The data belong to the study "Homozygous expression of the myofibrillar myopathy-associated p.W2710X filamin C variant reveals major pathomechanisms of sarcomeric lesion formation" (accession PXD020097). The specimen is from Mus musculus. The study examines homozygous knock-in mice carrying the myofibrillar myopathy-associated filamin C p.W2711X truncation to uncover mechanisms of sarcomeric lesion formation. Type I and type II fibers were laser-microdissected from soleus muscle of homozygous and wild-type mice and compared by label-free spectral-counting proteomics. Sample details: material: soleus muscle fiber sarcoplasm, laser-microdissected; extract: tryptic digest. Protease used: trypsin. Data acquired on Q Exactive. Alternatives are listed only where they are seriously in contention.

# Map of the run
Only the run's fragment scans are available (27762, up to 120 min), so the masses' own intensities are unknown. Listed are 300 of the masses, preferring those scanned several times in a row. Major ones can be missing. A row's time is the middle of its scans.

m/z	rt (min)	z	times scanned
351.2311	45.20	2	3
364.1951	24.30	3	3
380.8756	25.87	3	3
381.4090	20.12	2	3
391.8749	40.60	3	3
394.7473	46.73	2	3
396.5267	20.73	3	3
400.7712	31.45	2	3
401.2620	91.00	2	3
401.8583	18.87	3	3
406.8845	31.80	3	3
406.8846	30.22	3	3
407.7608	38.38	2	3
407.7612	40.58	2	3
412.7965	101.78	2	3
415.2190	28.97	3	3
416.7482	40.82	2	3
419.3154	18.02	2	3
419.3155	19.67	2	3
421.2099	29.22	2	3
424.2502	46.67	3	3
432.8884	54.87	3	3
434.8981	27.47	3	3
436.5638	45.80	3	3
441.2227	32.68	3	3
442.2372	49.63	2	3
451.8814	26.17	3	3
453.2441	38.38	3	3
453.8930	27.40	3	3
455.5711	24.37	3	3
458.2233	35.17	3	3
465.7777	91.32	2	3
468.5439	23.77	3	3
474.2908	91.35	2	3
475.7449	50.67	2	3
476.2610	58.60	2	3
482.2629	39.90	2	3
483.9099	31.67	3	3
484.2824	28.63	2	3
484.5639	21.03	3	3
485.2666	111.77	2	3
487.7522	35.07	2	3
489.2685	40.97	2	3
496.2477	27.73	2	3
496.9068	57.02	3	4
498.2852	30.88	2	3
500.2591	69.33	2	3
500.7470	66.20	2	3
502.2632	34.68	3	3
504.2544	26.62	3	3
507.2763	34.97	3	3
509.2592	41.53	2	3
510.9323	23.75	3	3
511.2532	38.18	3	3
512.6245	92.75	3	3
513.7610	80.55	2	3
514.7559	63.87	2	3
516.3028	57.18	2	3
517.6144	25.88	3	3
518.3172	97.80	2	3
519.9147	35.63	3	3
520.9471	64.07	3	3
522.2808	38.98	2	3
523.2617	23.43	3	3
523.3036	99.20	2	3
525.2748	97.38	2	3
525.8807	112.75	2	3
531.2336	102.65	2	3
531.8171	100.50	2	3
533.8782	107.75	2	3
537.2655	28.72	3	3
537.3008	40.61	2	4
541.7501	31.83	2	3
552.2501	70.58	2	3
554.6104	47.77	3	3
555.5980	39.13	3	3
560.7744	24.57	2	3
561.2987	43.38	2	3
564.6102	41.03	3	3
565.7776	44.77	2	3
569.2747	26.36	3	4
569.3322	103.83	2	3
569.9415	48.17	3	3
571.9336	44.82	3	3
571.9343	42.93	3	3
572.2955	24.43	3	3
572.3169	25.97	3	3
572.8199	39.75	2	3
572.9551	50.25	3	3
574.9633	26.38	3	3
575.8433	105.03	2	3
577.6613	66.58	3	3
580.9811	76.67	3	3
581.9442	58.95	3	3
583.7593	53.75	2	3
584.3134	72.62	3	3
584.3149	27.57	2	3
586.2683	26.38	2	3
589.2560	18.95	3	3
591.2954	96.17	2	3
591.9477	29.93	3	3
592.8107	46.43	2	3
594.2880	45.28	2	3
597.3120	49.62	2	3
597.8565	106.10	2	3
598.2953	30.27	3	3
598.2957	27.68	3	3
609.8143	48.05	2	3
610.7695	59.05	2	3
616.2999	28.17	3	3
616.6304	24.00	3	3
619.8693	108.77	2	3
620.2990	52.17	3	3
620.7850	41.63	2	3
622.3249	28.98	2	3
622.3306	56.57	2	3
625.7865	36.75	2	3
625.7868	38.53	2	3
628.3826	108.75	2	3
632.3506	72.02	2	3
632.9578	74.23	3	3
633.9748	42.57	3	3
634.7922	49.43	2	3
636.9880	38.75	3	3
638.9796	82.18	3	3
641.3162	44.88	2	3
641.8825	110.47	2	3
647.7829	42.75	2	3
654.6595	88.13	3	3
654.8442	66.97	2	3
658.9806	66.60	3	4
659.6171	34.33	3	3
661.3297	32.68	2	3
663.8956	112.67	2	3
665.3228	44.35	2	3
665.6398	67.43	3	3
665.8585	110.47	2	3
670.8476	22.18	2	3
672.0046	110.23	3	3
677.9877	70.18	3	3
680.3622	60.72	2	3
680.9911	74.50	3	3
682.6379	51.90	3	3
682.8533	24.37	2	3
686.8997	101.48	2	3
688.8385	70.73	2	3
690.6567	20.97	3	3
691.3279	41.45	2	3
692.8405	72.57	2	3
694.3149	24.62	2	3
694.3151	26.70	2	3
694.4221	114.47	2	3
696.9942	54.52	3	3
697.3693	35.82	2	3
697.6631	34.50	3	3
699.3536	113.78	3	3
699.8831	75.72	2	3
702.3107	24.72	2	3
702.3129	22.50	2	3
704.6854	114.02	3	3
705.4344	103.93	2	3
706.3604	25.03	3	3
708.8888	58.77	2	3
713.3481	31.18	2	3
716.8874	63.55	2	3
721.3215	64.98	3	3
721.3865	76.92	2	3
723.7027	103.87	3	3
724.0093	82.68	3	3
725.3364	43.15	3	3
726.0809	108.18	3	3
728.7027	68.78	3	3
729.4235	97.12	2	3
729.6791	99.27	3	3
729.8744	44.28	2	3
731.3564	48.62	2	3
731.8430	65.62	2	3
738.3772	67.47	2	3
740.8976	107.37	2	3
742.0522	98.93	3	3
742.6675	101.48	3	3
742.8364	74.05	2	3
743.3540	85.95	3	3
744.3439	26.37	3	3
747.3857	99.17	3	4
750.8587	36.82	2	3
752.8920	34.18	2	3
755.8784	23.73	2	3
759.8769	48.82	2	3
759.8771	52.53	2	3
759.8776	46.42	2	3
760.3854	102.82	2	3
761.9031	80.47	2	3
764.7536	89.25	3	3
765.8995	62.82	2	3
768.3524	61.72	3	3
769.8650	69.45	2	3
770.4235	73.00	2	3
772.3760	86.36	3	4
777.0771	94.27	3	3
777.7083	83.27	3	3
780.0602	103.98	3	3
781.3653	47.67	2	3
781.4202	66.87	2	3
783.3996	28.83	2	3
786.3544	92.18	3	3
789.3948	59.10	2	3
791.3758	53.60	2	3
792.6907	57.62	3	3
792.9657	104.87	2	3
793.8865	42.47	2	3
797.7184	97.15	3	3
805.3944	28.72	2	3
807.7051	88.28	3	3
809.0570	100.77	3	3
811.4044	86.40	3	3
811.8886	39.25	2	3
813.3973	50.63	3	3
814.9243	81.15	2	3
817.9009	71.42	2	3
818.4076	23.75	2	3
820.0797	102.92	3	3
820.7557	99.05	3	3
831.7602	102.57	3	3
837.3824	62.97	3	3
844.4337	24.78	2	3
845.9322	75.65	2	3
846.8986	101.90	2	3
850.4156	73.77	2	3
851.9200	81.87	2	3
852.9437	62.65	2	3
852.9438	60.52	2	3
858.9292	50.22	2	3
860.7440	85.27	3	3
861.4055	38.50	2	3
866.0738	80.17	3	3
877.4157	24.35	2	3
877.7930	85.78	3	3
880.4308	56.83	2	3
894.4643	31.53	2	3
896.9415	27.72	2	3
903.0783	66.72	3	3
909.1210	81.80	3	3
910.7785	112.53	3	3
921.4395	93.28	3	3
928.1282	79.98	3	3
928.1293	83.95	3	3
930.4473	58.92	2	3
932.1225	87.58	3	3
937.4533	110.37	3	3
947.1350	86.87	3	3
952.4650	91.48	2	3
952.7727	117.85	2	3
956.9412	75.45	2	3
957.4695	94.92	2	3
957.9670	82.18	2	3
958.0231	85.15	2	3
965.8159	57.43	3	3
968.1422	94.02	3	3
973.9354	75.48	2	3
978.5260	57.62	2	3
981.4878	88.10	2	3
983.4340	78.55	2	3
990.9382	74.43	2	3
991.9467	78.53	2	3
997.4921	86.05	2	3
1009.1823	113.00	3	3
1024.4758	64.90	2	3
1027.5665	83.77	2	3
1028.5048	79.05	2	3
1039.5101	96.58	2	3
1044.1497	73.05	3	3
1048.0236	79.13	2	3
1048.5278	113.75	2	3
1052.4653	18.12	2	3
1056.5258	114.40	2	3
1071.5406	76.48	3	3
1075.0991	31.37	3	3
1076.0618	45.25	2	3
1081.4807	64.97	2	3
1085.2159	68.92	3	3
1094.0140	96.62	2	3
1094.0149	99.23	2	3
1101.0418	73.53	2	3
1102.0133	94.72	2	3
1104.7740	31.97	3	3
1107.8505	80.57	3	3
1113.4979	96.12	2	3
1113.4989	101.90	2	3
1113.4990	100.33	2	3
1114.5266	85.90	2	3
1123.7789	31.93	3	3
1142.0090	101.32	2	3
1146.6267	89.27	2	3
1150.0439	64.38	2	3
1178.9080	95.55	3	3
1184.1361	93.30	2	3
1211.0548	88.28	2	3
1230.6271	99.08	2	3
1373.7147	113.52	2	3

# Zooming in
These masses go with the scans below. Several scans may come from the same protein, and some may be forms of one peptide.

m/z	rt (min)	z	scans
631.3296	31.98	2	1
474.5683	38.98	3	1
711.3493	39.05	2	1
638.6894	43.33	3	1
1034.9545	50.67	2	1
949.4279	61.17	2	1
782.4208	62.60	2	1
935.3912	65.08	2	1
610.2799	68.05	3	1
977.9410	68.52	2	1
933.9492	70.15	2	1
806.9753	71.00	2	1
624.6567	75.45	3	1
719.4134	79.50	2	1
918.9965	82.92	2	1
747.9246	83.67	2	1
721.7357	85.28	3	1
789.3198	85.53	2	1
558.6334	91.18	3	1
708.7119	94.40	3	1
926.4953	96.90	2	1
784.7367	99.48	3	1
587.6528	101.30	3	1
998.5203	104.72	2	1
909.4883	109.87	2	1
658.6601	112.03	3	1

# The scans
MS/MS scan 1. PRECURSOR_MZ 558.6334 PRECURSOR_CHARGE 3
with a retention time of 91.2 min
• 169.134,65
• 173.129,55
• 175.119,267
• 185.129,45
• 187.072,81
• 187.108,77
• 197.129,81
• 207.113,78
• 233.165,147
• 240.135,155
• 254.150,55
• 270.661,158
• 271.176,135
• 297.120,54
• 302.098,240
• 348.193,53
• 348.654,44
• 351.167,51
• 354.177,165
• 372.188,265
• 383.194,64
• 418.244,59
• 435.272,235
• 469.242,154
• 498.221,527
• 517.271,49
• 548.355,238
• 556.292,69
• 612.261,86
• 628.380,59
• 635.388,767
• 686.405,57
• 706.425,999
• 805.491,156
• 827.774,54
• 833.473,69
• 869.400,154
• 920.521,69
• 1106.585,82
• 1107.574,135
Best match: (+57.02)-VTNPVGEDVASIFLR, probability 75%
From: Myosin-binding protein C, fast-type (Mybpc2, Q5XKE0), if the peptide is right
Peak identities:
- 169.134: int PV-CO
- 175.119: y1
- 187.072: int GE
- 197.129: int PV
- 240.135: b2-H2O
- 254.150: int PVG
- 271.176: y2-NH3
- 302.098: int GED
- 348.193: int SIF
- 354.177: b3-H2O
- 372.188: b3
- 383.194: int PVGE
- 418.244: y3-NH3
- 435.272: y3
- 469.242: b4
- 498.221: int PVGED
- 548.355: y4
- 635.388: y5
- 706.425: y6
- 805.491: y7
- 869.400: b8
- 920.521: y8
- 1106.585: y10

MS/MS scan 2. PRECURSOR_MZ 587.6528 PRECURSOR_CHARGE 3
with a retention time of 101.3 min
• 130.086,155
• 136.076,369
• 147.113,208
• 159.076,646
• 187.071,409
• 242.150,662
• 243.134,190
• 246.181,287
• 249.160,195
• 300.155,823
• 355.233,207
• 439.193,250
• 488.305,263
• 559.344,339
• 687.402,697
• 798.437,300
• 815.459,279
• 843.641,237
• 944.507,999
Best match: DALLQYLEQQALEVK, probability 99%
From: Tropomodulin-4 (Tmod4, Q9JLH8)
Peak identities:
- 130.086: y1-NH3
- 136.076: imm. Y
- 147.113: y1
- 159.076: a2
- 187.071: b2
- 242.150: int LQ
- 243.134: int LE
- 246.181: y2
- 300.155: b3
- 355.233: int LLQ
- 488.305: y4
- 559.344: y5
- 687.402: y6
- 798.437: y7-NH3
- 815.459: y7
- 944.507: y8

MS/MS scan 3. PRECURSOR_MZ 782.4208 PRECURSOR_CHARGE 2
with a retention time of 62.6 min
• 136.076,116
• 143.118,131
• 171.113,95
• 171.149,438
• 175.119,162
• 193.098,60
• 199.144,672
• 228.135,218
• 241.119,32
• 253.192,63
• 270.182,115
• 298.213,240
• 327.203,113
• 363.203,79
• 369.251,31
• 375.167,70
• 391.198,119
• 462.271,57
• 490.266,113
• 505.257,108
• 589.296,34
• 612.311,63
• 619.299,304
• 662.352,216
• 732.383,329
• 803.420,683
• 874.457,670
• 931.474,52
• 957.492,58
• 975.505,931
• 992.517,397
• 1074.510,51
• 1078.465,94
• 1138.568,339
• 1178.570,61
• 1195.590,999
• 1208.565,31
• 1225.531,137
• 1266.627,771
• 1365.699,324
Best match: VVVAGYTAALNC(+57.02)AVR, probability 99%
From: Myosin-binding protein C, fast-type (Mybpc2, Q5XKE0)
Peak identities:
- 136.076: imm. Y
- 143.118: int VA-CO
- 171.113: int VA
- 171.149: a2
- 175.119: y1
- 199.144: b2
- 228.135: int LN
- 270.182: int VVA
- 298.213: b3
- 327.203: int VVAG
- 369.251: b4
- 391.198: int VAGY
- 505.257: y4
- 589.296: y11-H2O 2+
- 619.299: y5
- 732.383: y6
- 803.420: y7
- 874.457: y8
- 957.492: y9-H2O
- 975.505: y9
- 1138.568: y10
- 1178.570: y11-NH3
- 1195.590: y11
- 1266.627: y12
- 1365.699: y13

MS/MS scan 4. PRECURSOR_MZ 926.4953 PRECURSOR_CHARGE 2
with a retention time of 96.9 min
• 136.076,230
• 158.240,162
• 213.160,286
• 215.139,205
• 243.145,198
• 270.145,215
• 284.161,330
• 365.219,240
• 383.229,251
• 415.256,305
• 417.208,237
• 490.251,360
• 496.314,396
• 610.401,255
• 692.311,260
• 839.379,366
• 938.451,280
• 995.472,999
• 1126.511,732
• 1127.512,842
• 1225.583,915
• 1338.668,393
Best match: LVSTLLVMGVFSDEDVK, probability 99%
From: Ryanodine receptor 1 (Ryr1, E9PZQ0)
Peak identities:
- 213.160: b2
- 215.139: int TL
- 383.229: b4-H2O
- 415.256: int STLL
- 490.251: y4
- 496.314: b5-H2O
- 692.311: y6
- 839.379: y7
- 938.451: y8
- 995.472: y9
- 1126.511: y10
- 1127.512: y10 iso1
- 1225.583: y11
- 1338.668: y12

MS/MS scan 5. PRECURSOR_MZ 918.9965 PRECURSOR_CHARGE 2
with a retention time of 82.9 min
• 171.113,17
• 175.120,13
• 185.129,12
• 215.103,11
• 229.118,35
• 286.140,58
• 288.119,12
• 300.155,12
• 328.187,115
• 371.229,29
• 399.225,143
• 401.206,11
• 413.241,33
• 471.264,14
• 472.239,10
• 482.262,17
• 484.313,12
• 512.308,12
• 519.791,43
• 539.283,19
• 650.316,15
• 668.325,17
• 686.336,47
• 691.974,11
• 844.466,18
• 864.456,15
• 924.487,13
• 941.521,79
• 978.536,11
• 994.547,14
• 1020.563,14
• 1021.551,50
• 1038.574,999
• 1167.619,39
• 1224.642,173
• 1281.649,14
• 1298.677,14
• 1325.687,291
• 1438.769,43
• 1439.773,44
Best match: LDVAITGEPPPTATWLR, probability 99%
From: Myosin-binding protein C, fast-type (Mybpc2, Q5XKE0)
Peak identities:
- 171.113: int VA
- 175.120: y1
- 185.129: int AI
- 215.103: int DV
- 229.118: b2
- 286.140: int DVA
- 288.119: int TGE
- 328.187: b3
- 371.229: a4
- 399.225: b4
- 401.206: int ITGE
- 471.264: y8 2+
- 484.313: a5
- 512.308: b5
- 519.791: y9 2+
- 844.466: y7
- 924.487: y8-NH3
- 941.521: y8
- 1020.563: y9-H2O
- 1021.551: y9-NH3
- 1038.574: y9
- 1167.619: y10
- 1224.642: y11
- 1325.687: y12
- 1438.769: y13
- 1439.773: y13 iso1

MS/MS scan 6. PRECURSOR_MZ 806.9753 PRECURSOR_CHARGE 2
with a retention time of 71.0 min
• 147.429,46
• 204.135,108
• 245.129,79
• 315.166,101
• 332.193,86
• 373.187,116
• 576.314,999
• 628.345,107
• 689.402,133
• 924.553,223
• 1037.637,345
Best match: KVGEALNLVIPFQGK, probability 90%
From: Myosin-binding protein C, fast-type (Mybpc2, Q5XKE0)
Peak identities:
- 204.135: y2
- 245.129: int PF
- 315.166: y3-NH3
- 332.193: y3
- 373.187: int PFQ
- 576.314: y5
- 689.402: y6
- 924.553: b9
- 1037.637: b10

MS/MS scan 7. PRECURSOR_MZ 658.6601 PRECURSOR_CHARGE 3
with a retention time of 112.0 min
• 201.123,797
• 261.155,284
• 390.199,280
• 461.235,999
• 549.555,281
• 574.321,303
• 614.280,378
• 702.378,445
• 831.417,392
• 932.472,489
Best match: NLQEEISDLTEQLGE(+14.02)GGK, probability 30%
From: Myosin-6 (Myh6, Q02566), if the peptide is right
Peak identities:
- 201.123: int IS
- 261.155: y3
- 461.235: y5
- 574.321: y6
- 614.280: b5
- 702.378: y7
- 831.417: y8
- 932.472: y9

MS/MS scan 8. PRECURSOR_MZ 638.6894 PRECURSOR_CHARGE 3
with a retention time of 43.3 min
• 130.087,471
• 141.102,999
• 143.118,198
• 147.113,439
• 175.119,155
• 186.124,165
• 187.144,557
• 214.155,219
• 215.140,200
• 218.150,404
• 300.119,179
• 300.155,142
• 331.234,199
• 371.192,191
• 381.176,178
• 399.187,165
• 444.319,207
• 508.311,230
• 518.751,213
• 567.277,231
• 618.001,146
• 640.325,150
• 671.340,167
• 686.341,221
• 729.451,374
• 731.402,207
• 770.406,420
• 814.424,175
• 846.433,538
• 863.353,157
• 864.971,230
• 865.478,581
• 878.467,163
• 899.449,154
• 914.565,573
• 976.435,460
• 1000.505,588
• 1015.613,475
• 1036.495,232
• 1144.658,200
Best match: (+57.02)-KPDSVSVETGKDAVILAK, probability 85%; K(+57.02)PDSVSVETGKDAVILAK, probability 5%
Positional isomers that this scan does not fully resolve.
From: Myosin-binding protein C, fast-type (Mybpc2, Q5XKE0)
Peak identities (first sequence):
- 130.087: y1-NH3
- 147.113: y1
- 186.124: b1
- 218.150: y2
- 300.119: int PDS
- 331.234: y3
- 381.176: b3-NH3
- 399.187: int PDSV
- 444.319: y4
- 508.311: y10 2+
- 567.277: b5-NH3
- 671.340: b6
- 686.341: b13 2+
- 729.451: y7
- 770.406: b7
- 864.971: y17 2+
- 899.449: b8
- 914.565: y9
- 1000.505: b9
- 1015.613: y10
- 1144.658: y11

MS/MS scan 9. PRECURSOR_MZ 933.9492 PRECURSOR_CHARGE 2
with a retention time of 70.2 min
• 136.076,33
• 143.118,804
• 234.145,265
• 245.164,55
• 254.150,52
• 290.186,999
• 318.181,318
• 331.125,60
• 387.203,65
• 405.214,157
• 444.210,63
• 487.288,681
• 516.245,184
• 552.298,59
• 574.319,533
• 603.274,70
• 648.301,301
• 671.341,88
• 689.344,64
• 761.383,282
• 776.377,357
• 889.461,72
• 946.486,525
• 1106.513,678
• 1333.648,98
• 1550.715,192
Best match: (+57.02)-IFSENIC(+57.02)GLSDSPGVSK, probability 75%
From: Myosin-binding protein C, fast-type (Mybpc2, Q5XKE0), if the peptide is right
Peak identities:
- 143.118: a1
- 234.145: y2
- 254.150: int PGV
- 290.186: a2
- 318.181: b2
- 331.125: int SEN
- 387.203: b3-H2O
- 405.214: b3
- 444.210: int SENI
- 487.288: y5
- 516.245: b4-H2O
- 574.319: y6
- 648.301: b5
- 671.341: y7-H2O
- 689.344: y7
- 761.383: b6
- 776.377: y8
- 889.461: y9
- 946.486: y10
- 1106.513: y11
- 1333.648: y13

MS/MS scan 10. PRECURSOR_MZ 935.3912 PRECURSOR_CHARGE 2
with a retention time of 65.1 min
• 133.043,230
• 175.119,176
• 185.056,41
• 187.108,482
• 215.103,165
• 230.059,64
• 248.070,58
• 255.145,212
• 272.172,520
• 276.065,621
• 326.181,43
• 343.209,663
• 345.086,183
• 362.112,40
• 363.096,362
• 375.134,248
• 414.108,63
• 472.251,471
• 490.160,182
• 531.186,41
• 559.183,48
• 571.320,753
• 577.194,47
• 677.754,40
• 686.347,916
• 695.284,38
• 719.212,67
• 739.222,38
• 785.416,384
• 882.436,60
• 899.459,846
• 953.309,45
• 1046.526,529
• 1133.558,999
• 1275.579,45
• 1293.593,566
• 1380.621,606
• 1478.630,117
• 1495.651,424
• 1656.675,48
Best match: DVC(+57.02)DSC(+57.02)SFNVDVEAPR, probability 99%
From: Myosin-binding protein C, fast-type (Mybpc2, Q5XKE0)
Peak identities:
- 133.043: imm. C(cam)
- 175.119: y1
- 187.108: a2
- 215.103: b2
- 230.059: int SC(+57.02)-H2O
- 248.070: int SC(+57.02)
- 255.145: y2-NH3
- 272.172: y2
- 276.065: int C(+57.02)D
- 326.181: y3-NH3
- 343.209: y3
- 345.086: int C(+57.02)DS-H2O
- 363.096: int C(+57.02)DS
- 375.134: b3
- 472.251: y4
- 490.160: b4
- 559.183: b5-H2O
- 571.320: y5
- 577.194: b5
- 686.347: y6
- 719.212: b6-H2O
- 785.416: y7
- 882.436: y8-NH3
- 899.459: y8
- 953.309: b8-H2O
- 1046.526: y9
- 1133.558: y10
- 1275.579: y11-H2O
- 1293.593: y11
- 1380.621: y12
- 1478.630: y13-NH3
- 1495.651: y13

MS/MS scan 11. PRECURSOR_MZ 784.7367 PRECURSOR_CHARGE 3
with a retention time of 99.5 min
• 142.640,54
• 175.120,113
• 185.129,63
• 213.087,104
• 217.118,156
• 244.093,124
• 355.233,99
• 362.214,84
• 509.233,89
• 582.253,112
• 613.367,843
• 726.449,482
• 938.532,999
Best match: AILGLPNSVEEMC(+57.02)PDIPVLER, probability 90%
From: Ryanodine receptor 1 (Ryr1, E9PZQ0)
Peak identities:
- 175.120: y1
- 185.129: b2
- 213.087: int PD
- 355.233: b4
- 613.367: y5
- 726.449: y6
- 938.532: y8

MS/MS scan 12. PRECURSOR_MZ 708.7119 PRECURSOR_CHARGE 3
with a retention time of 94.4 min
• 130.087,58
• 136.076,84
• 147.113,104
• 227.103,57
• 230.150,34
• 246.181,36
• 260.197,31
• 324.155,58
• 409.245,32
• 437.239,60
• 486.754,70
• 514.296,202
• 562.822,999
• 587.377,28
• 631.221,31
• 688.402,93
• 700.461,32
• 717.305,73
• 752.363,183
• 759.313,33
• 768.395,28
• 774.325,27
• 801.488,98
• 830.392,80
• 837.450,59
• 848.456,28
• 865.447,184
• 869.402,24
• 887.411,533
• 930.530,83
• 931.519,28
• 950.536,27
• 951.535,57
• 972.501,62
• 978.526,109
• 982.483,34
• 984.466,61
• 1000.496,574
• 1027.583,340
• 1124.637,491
Best match: KKDDDDLGIPPEIWELLK, probability 99%
From: Myosin-binding protein C, fast-type (Mybpc2, Q5XKE0)
Peak identities:
- 130.087: y1-NH3
- 147.113: y1
- 227.103: int PE
- 260.197: y2
- 324.155: int PPE
- 437.239: int IPPE
- 514.296: y8 2+
- 562.822: y9 2+
- 688.402: y5
- 717.305: b6
- 752.363: int PPEIWE
- 768.395: int PEIWEL
- 801.488: y6
- 830.392: b7
- 869.402: b8-H2O
- 887.411: b8
- 930.530: y7
- 972.501: a9
- 982.483: b9-H2O
- 1000.496: b9
- 1027.583: y8
- 1124.637: y9

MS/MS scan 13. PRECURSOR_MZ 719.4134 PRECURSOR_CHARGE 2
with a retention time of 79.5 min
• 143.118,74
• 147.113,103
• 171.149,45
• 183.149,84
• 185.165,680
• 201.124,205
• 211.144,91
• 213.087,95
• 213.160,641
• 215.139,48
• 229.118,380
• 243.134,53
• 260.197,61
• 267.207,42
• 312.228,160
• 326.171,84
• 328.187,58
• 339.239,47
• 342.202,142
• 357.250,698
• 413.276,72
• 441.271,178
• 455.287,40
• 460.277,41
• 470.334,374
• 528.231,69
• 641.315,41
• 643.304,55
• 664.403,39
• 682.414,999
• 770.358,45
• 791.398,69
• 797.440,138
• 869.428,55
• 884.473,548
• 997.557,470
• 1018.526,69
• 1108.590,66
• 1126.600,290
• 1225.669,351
Best match: LVVEISDPDLPLK, probability 99%
From: Myosin-binding protein C, fast-type (Mybpc2, Q5XKE0)
Peak identities:
- 147.113: y1
- 183.149: int LP-CO
- 185.165: a2
- 201.124: int IS
- 211.144: int LP
- 213.087: int DP
- 213.160: b2
- 215.139: int EI-CO
- 229.118: int VE
- 243.134: int EI
- 260.197: y2
- 312.228: b3
- 326.171: int PDL
- 328.187: int VVE
- 339.239: y3-H2O
- 342.202: int VEI
- 357.250: y3
- 413.276: a4
- 441.271: b4
- 470.334: y4
- 664.403: y6-H2O
- 682.414: y6
- 797.440: y7
- 884.473: y8
- 997.557: y9
- 1108.590: y10-H2O
- 1126.600: y10
- 1225.669: y11

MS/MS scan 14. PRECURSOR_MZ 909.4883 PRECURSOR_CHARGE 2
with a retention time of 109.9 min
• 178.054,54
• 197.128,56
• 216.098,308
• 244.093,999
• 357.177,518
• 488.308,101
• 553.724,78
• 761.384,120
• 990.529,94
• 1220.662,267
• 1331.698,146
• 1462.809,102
Best match: (+57.02)-DALLQYLEQQALEVK, probability 40%
From: Tropomodulin-4 (Tmod4, Q9JLH8), if the peptide is right
Peak identities:
- 216.098: a2
- 244.093: b2
- 357.177: b3
- 488.308: y4
- 761.384: b6
- 1220.662: y10

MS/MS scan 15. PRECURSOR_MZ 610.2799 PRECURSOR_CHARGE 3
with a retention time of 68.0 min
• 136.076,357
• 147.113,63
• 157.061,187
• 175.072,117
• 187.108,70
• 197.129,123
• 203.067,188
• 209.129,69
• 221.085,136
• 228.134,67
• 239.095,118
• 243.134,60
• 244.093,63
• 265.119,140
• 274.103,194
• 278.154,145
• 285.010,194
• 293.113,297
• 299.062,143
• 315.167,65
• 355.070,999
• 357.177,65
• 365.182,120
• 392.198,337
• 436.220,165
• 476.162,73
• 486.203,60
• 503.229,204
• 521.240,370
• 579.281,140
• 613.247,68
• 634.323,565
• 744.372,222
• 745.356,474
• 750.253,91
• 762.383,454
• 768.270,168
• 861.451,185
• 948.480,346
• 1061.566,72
Best match: SDSGEYELSVQIENMK, probability 99%
From: Myosin-binding protein C, fast-type (Mybpc2, Q5XKE0)
Peak identities:
- 136.076: imm. Y
- 147.113: y1
- 175.072: a2
- 187.108: int SV
- 203.067: b2
- 228.134: int VQ
- 243.134: int EL
- 244.093: int EN
- 265.119: int EY-CO
- 274.103: int SGE
- 278.154: y2
- 293.113: int EY
- 315.167: int SVQ
- 357.177: int IEN
- 392.198: y3
- 476.162: b5
- 503.229: y4-H2O
- 521.240: y4
- 634.323: y5
- 744.372: y6-H2O
- 745.356: y6-NH3
- 750.253: b7-H2O
- 762.383: y6
- 768.270: b7
- 861.451: y7
- 948.480: y8
- 1061.566: y9

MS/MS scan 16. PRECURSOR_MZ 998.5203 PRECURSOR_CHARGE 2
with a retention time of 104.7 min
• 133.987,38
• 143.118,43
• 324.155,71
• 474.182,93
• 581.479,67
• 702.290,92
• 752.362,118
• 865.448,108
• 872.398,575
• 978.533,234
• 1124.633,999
Relative to scan 12, this peptide measures about 128.09 Da lighter. Recurring here: scan 12's y9. Moved by the same mass: scan 12's b7 to 702.290 (b6 here), b9 to 872.398 (b8 here).
Best match: KDDDDLGIPPEIWELLK, probability 60%
From: Myosin-binding protein C, fast-type (Mybpc2, Q5XKE0), if the peptide is right
Peak identities:
- 324.155: int PPE
- 474.182: b4
- 702.290: b6
- 752.362: int PPEIWE
- 872.398: b8
- 1124.633: y9

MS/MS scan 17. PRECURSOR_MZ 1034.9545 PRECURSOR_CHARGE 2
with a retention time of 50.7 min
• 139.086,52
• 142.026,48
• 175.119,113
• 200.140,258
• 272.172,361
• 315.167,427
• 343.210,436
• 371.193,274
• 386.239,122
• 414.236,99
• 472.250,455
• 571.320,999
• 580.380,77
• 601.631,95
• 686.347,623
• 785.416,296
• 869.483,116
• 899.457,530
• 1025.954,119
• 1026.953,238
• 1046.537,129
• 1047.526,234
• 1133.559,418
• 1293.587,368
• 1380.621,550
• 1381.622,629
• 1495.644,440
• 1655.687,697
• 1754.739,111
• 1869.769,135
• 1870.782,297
Against scan 10, this peptide measures about 199.13 Da heavier. Shared peaks include that scan's y6, y7, y8, y9, y10, y11, y12 and y13. Moved by the same mass: that scan's b2 to 414.236 (b4 here).
Best match: AKDVC(+57.02)DSC(+57.02)SFNVDVEAPR, probability 99%
From: Myosin-binding protein C, fast-type (Mybpc2, Q5XKE0)
Peak identities:
- 175.119: y1
- 200.140: b2
- 272.172: y2
- 315.167: b3
- 343.210: y3
- 386.239: a4
- 414.236: b4
- 472.250: y4
- 571.320: y5
- 686.347: y6
- 785.416: y7
- 899.457: y8
- 1025.954: parent-H2O 2+
- 1046.537: y9
- 1133.559: y10
- 1293.587: y11
- 1380.621: y12
- 1381.622: y12 iso1
- 1495.644: y13
- 1655.687: y14
- 1754.739: y15
- 1869.769: y16
- 1870.782: y16 iso1

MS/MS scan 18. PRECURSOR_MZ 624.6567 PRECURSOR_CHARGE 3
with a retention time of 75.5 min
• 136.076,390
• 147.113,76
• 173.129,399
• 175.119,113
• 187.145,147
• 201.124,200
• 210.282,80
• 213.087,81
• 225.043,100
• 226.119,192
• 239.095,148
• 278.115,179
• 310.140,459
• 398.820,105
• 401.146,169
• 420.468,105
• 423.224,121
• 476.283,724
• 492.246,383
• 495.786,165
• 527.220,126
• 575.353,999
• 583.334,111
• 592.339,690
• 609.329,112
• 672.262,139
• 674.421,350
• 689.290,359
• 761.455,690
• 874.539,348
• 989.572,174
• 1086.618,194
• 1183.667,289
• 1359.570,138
Best match: EGYNPQPPDLSVVTLSR, probability 99%
From: Ryanodine receptor 1 (Ryr1, E9PZQ0)
Peak identities:
- 136.076: imm. Y
- 173.129: int LS-CO
- 175.119: y1
- 201.124: int LS
- 213.087: int PD
- 226.119: int PQ
- 278.115: int YN
- 310.140: int PPD
- 423.224: int PPDL
- 476.283: y4
- 575.353: y5
- 583.334: y11-H2O 2+
- 592.339: y11 2+
- 609.329: int PPDLSV
- 672.262: b6-NH3
- 674.421: y6
- 689.290: b6
- 761.455: y7
- 874.539: y8
- 989.572: y9
- 1086.618: y10
- 1183.667: y11

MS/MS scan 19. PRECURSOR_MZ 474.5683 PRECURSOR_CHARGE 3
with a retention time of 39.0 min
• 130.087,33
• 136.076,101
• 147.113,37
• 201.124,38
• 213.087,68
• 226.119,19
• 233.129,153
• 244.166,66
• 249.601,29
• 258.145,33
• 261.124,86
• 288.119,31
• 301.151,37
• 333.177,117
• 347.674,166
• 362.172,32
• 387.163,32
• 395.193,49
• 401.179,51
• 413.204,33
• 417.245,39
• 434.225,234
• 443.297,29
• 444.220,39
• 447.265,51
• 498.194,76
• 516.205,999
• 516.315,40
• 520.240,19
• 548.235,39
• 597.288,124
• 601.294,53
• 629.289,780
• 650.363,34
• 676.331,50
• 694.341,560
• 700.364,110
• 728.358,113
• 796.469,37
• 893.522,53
Best match: ERDDLVPYTGEK, probability 80%; DREDLVPYTGEK, probability 20%
Another sequence also explains some of the peaks.
From: Tropomodulin-4 (Tmod4, Q9JLH8), if the peptide is right
Peak identities (first sequence):
- 130.087: y1-NH3
- 136.076: imm. Y
- 147.113: y1
- 233.129: int PY-CO
- 249.601: b4-H2O 2+
- 258.145: y2-H2O
- 261.124: int PY
- 288.119: int TGE
- 333.177: y3
- 347.674: y6 2+
- 362.172: int PYT
- 387.163: int RDD
- 401.179: b3
- 434.225: y4
- 498.194: b4-H2O
- 516.205: b4
- 548.235: int PYTGE
- 597.288: y5
- 601.294: a5
- 629.289: b5
- 676.331: y6-H2O
- 694.341: y6
- 700.364: a6
- 728.358: b6

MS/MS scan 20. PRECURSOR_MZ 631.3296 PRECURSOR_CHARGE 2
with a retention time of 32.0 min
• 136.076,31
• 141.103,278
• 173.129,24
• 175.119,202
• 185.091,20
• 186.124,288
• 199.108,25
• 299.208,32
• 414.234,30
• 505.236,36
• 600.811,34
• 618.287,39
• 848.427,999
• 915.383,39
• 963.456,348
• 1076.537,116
Best match: (+57.02)-KLDPAYQVDR, probability 30%; K(+57.02)LDPAYQVDR, probability 10%
Positional isomers that this scan does not fully resolve.
From: Myosin-binding protein C, fast-type (Mybpc2, Q5XKE0), if the peptide is right
Peak identities (first sequence):
- 136.076: imm. Y
- 175.119: y1
- 186.124: b1
- 299.208: b2
- 414.234: b3
- 848.427: y7
- 963.456: y8
- 1076.537: y9

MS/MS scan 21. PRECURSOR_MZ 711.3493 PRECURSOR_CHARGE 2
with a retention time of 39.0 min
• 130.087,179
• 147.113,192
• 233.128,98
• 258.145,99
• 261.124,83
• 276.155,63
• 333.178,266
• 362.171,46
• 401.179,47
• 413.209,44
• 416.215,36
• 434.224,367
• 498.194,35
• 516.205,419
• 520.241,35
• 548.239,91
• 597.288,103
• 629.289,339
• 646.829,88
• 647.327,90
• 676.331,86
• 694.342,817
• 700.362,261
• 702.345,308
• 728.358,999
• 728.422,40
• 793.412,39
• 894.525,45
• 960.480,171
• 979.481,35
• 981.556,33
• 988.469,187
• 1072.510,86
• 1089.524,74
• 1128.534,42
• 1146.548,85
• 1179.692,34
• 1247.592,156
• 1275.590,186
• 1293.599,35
Best match: ERDDLVPYTGEK, probability 95%; DREDLVPYTGEK, probability 5%
Another sequence also explains some of the peaks.
From: Tropomodulin-4 (Tmod4, Q9JLH8)
Peak identities (first sequence):
- 130.087: y1-NH3
- 147.113: y1
- 233.128: int PY-CO
- 258.145: y2-H2O
- 261.124: int PY
- 276.155: y2
- 333.178: y3
- 362.171: int PYT
- 401.179: b3
- 413.209: b7 2+
- 416.215: y4-H2O
- 434.224: y4
- 498.194: b4-H2O
- 516.205: b4
- 548.239: int PYTGE
- 597.288: y5
- 629.289: b5
- 646.829: y11 2+
- 647.327: y11 2+ iso1
- 676.331: y6-H2O
- 694.342: y6
- 700.362: a6
- 702.345: parent-H2O 2+
- 728.358: b6
- 793.412: y7
- 960.480: a8
- 988.469: b8
- 1089.524: b9
- 1128.534: b10-H2O
- 1146.548: b10
- 1247.592: a11
- 1275.590: b11

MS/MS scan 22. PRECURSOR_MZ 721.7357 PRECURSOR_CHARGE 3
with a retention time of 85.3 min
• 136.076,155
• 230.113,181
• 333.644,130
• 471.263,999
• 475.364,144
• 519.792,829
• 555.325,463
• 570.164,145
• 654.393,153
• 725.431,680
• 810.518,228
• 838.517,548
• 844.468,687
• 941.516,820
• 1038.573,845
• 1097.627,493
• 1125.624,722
Best match: (+57.02)-LRLDVAITGEPPPTATWLR, probability 35%
From: Myosin-binding protein C, fast-type (Mybpc2, Q5XKE0), if the peptide is right
Peak identities:
- 471.263: y8 2+
- 519.792: y9 2+
- 555.325: b4
- 654.393: b5
- 725.431: b6
- 810.518: a7
- 838.517: b7
- 844.468: y7
- 941.516: y8
- 1038.573: y9
- 1097.627: a10
- 1125.624: b10

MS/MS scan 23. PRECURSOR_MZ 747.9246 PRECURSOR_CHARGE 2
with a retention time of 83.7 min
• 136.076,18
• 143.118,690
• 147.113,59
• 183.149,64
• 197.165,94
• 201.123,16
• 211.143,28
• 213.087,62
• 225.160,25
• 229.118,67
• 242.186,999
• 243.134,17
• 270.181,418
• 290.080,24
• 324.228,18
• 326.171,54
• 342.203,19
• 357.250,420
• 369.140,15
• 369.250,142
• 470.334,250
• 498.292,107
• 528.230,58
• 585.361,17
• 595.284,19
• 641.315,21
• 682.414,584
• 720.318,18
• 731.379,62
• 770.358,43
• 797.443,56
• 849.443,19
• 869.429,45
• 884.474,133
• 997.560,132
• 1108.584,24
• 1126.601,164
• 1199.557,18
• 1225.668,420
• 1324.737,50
Against scan 13, the neutral mass is about 57.02 Da heavier. Recurring here: scan 13's y3, y4, y6, y7, y8, y9, y10 and y11. Moved by the same mass: scan 13's b2 to 270.181, b3 to 369.250, b4 to 498.292.
Best match: (+57.02)-LVVEISDPDLPLK, probability 85%
From: Myosin-binding protein C, fast-type (Mybpc2, Q5XKE0)
Peak identities:
- 143.118: a1
- 147.113: y1
- 183.149: int LP-CO
- 201.123: int IS
- 211.143: int LP
- 213.087: int DP
- 229.118: int VE
- 242.186: a2
- 243.134: int EI
- 270.181: b2
- 324.228: int LPL
- 326.171: int PDL
- 342.203: int VEI
- 357.250: y3
- 369.250: b3
- 470.334: y4
- 498.292: b4
- 585.361: y5
- 682.414: y6
- 797.443: y7
- 884.474: y8
- 997.560: y9
- 1108.584: y10-H2O
- 1126.601: y10
- 1225.668: y11
- 1324.737: y12

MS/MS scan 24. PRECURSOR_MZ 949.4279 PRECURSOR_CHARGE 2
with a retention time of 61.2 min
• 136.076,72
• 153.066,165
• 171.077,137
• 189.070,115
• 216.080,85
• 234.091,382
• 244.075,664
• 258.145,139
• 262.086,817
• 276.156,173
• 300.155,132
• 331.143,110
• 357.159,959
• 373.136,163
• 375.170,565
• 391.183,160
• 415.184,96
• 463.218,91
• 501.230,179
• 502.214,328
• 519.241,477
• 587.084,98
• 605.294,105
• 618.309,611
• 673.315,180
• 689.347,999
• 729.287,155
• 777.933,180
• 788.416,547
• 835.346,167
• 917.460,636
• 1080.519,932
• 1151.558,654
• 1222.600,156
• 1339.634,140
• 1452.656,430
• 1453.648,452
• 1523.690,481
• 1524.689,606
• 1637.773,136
Best match: C(+57.02)TLADDAAYEVAVQDEK, probability 99%
From: Myosin-binding protein C, fast-type (Mybpc2, Q5XKE0)
Peak identities:
- 136.076: imm. Y
- 234.091: a2
- 244.075: b2-H2O
- 258.145: y2-H2O
- 262.086: b2
- 276.156: y2
- 300.155: int LAD
- 357.159: b3-H2O
- 373.136: int QDE
- 375.170: b3
- 391.183: y3
- 415.184: int LADD
- 463.218: int AYEV
- 501.230: y4-H2O
- 502.214: y4-NH3
- 519.241: y4
- 618.309: y5
- 689.347: y6
- 729.287: b7-H2O
- 788.416: y7
- 917.460: y8
- 1080.519: y9
- 1151.558: y10
- 1222.600: y11
- 1452.656: y13
- 1453.648: y13 iso1
- 1523.690: y14
- 1524.689: y14 iso1

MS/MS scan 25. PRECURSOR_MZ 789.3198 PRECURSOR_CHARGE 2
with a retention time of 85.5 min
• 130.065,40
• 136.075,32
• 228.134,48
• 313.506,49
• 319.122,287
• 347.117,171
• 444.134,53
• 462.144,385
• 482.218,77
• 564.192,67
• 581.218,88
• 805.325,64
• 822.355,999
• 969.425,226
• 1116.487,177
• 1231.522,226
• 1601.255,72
Best match: C(+57.02)WDFFPAGDC(+57.02)FR, probability 90%
From: Ryanodine receptor 1 (Ryr1, E9PZQ0) (or a close relative)
Peak identities:
- 319.122: a2
- 347.117: b2
- 444.134: b3-H2O
- 462.144: b3
- 482.218: y3
- 805.325: y7-NH3
- 822.355: y7
- 969.425: y8
- 1116.487: y9
- 1231.522: y10

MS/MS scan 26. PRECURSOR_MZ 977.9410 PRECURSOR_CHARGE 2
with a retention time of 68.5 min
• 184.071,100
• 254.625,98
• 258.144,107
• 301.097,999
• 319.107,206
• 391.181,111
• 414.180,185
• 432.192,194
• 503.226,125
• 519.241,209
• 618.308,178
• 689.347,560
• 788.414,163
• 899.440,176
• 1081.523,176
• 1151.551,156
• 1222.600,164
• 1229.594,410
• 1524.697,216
Against scan 24, this peptide measures about 57.03 Da heavier. Shared peaks include that scan's y3, y4, y5, y6, y7, y10 and y11. Moved by the same mass: that scan's b2 to 319.107, b3 to 432.192.
Best match: (+57.02)-C(+57.02)TLADDAAYEVAVQDEK, probability 75%
From: Myosin-binding protein C, fast-type (Mybpc2, Q5XKE0), if the peptide is right
Peak identities:
- 258.144: y2-H2O
- 301.097: b2-H2O
- 319.107: b2
- 391.181: y3
- 414.180: b3-H2O
- 432.192: b3
- 503.226: b4
- 519.241: y4
- 618.308: y5
- 689.347: y6
- 788.414: y7
- 899.440: y8-H2O
- 1151.551: y10
- 1222.600: y11

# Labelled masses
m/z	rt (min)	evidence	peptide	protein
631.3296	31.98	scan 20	(+57.02)-KLDPAYQVDR (only a guess)	Mybpc2, if the peptide is right
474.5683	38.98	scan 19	ERDDLVPYTGEK (uncertain)	Tmod4, if the peptide is right
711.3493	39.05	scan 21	ERDDLVPYTGEK	Tmod4
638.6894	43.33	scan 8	(+57.02)-KPDSVSVETGKDAVILAK (site uncertain)	Mybpc2
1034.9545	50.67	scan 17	AKDVC(+57.02)DSC(+57.02)SFNVDVEAPR	Mybpc2
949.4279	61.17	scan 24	C(+57.02)TLADDAAYEVAVQDEK	Mybpc2
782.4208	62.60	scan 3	VVVAGYTAALNC(+57.02)AVR	Mybpc2
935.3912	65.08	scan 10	DVC(+57.02)DSC(+57.02)SFNVDVEAPR	Mybpc2
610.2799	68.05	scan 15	SDSGEYELSVQIENMK	Mybpc2
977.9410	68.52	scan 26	(+57.02)-C(+57.02)TLADDAAYEVAVQDEK (uncertain)	Mybpc2, if the peptide is right
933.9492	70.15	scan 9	(+57.02)-IFSENIC(+57.02)GLSDSPGVSK (uncertain)	Mybpc2, if the peptide is right
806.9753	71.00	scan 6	KVGEALNLVIPFQGK	Mybpc2
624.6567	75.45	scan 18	EGYNPQPPDLSVVTLSR	Ryr1
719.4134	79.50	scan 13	LVVEISDPDLPLK	Mybpc2
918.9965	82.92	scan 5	LDVAITGEPPPTATWLR	Mybpc2
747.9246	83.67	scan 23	(+57.02)-LVVEISDPDLPLK	Mybpc2
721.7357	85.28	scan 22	(+57.02)-LRLDVAITGEPPPTATWLR (only a guess)	Mybpc2, if the peptide is right
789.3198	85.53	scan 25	C(+57.02)WDFFPAGDC(+57.02)FR	Ryr1 (or a close relative)
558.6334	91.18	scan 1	(+57.02)-VTNPVGEDVASIFLR (uncertain)	Mybpc2, if the peptide is right
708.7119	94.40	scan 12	KKDDDDLGIPPEIWELLK	Mybpc2
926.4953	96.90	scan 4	LVSTLLVMGVFSDEDVK	Ryr1
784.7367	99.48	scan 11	AILGLPNSVEEMC(+57.02)PDIPVLER	Ryr1
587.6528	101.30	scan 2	DALLQYLEQQALEVK	Tmod4
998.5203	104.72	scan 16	KDDDDLGIPPEIWELLK (uncertain)	Mybpc2, if the peptide is right
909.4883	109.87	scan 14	(+57.02)-DALLQYLEQQALEVK (only a guess)	Tmod4, if the peptide is right
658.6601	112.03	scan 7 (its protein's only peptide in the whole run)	NLQEEISDLTEQLGE(+14.02)GGK (only a guess)	Myh6, if the peptide is right (rests on one peptide)

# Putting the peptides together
- Scans 2 and 21: 2 peptides of Tropomodulin-4 (Tmod4, Q9JLH8). These scans cover residues 66-92 of its 345 residues. Scans 14 and 19 may belong here too.
- Scans 3, 5, 6, 8, 10, 12, 13, 15, 17, 23 and 24: 10 peptides of Myosin-binding protein C, fast-type (Mybpc2, Q5XKE0). These scans cover residues 53-70, 136-153, 197-214, 271-283, 313-329, 559-575, 848-862, 900-915 and 1053-1067 of its 1136 residues. Scans 1, 9, 16, 20, 22 and 26 may belong here too.
- Scans 4, 11, 18 and 25: 4 peptides of Ryanodine receptor 1 (Ryr1, E9PZQ0). These scans cover residues 1846-1862, 2854-2870, 3229-3249 and 5016-5027 of its 5035 residues. 1 of the peptides could also come from a close relative.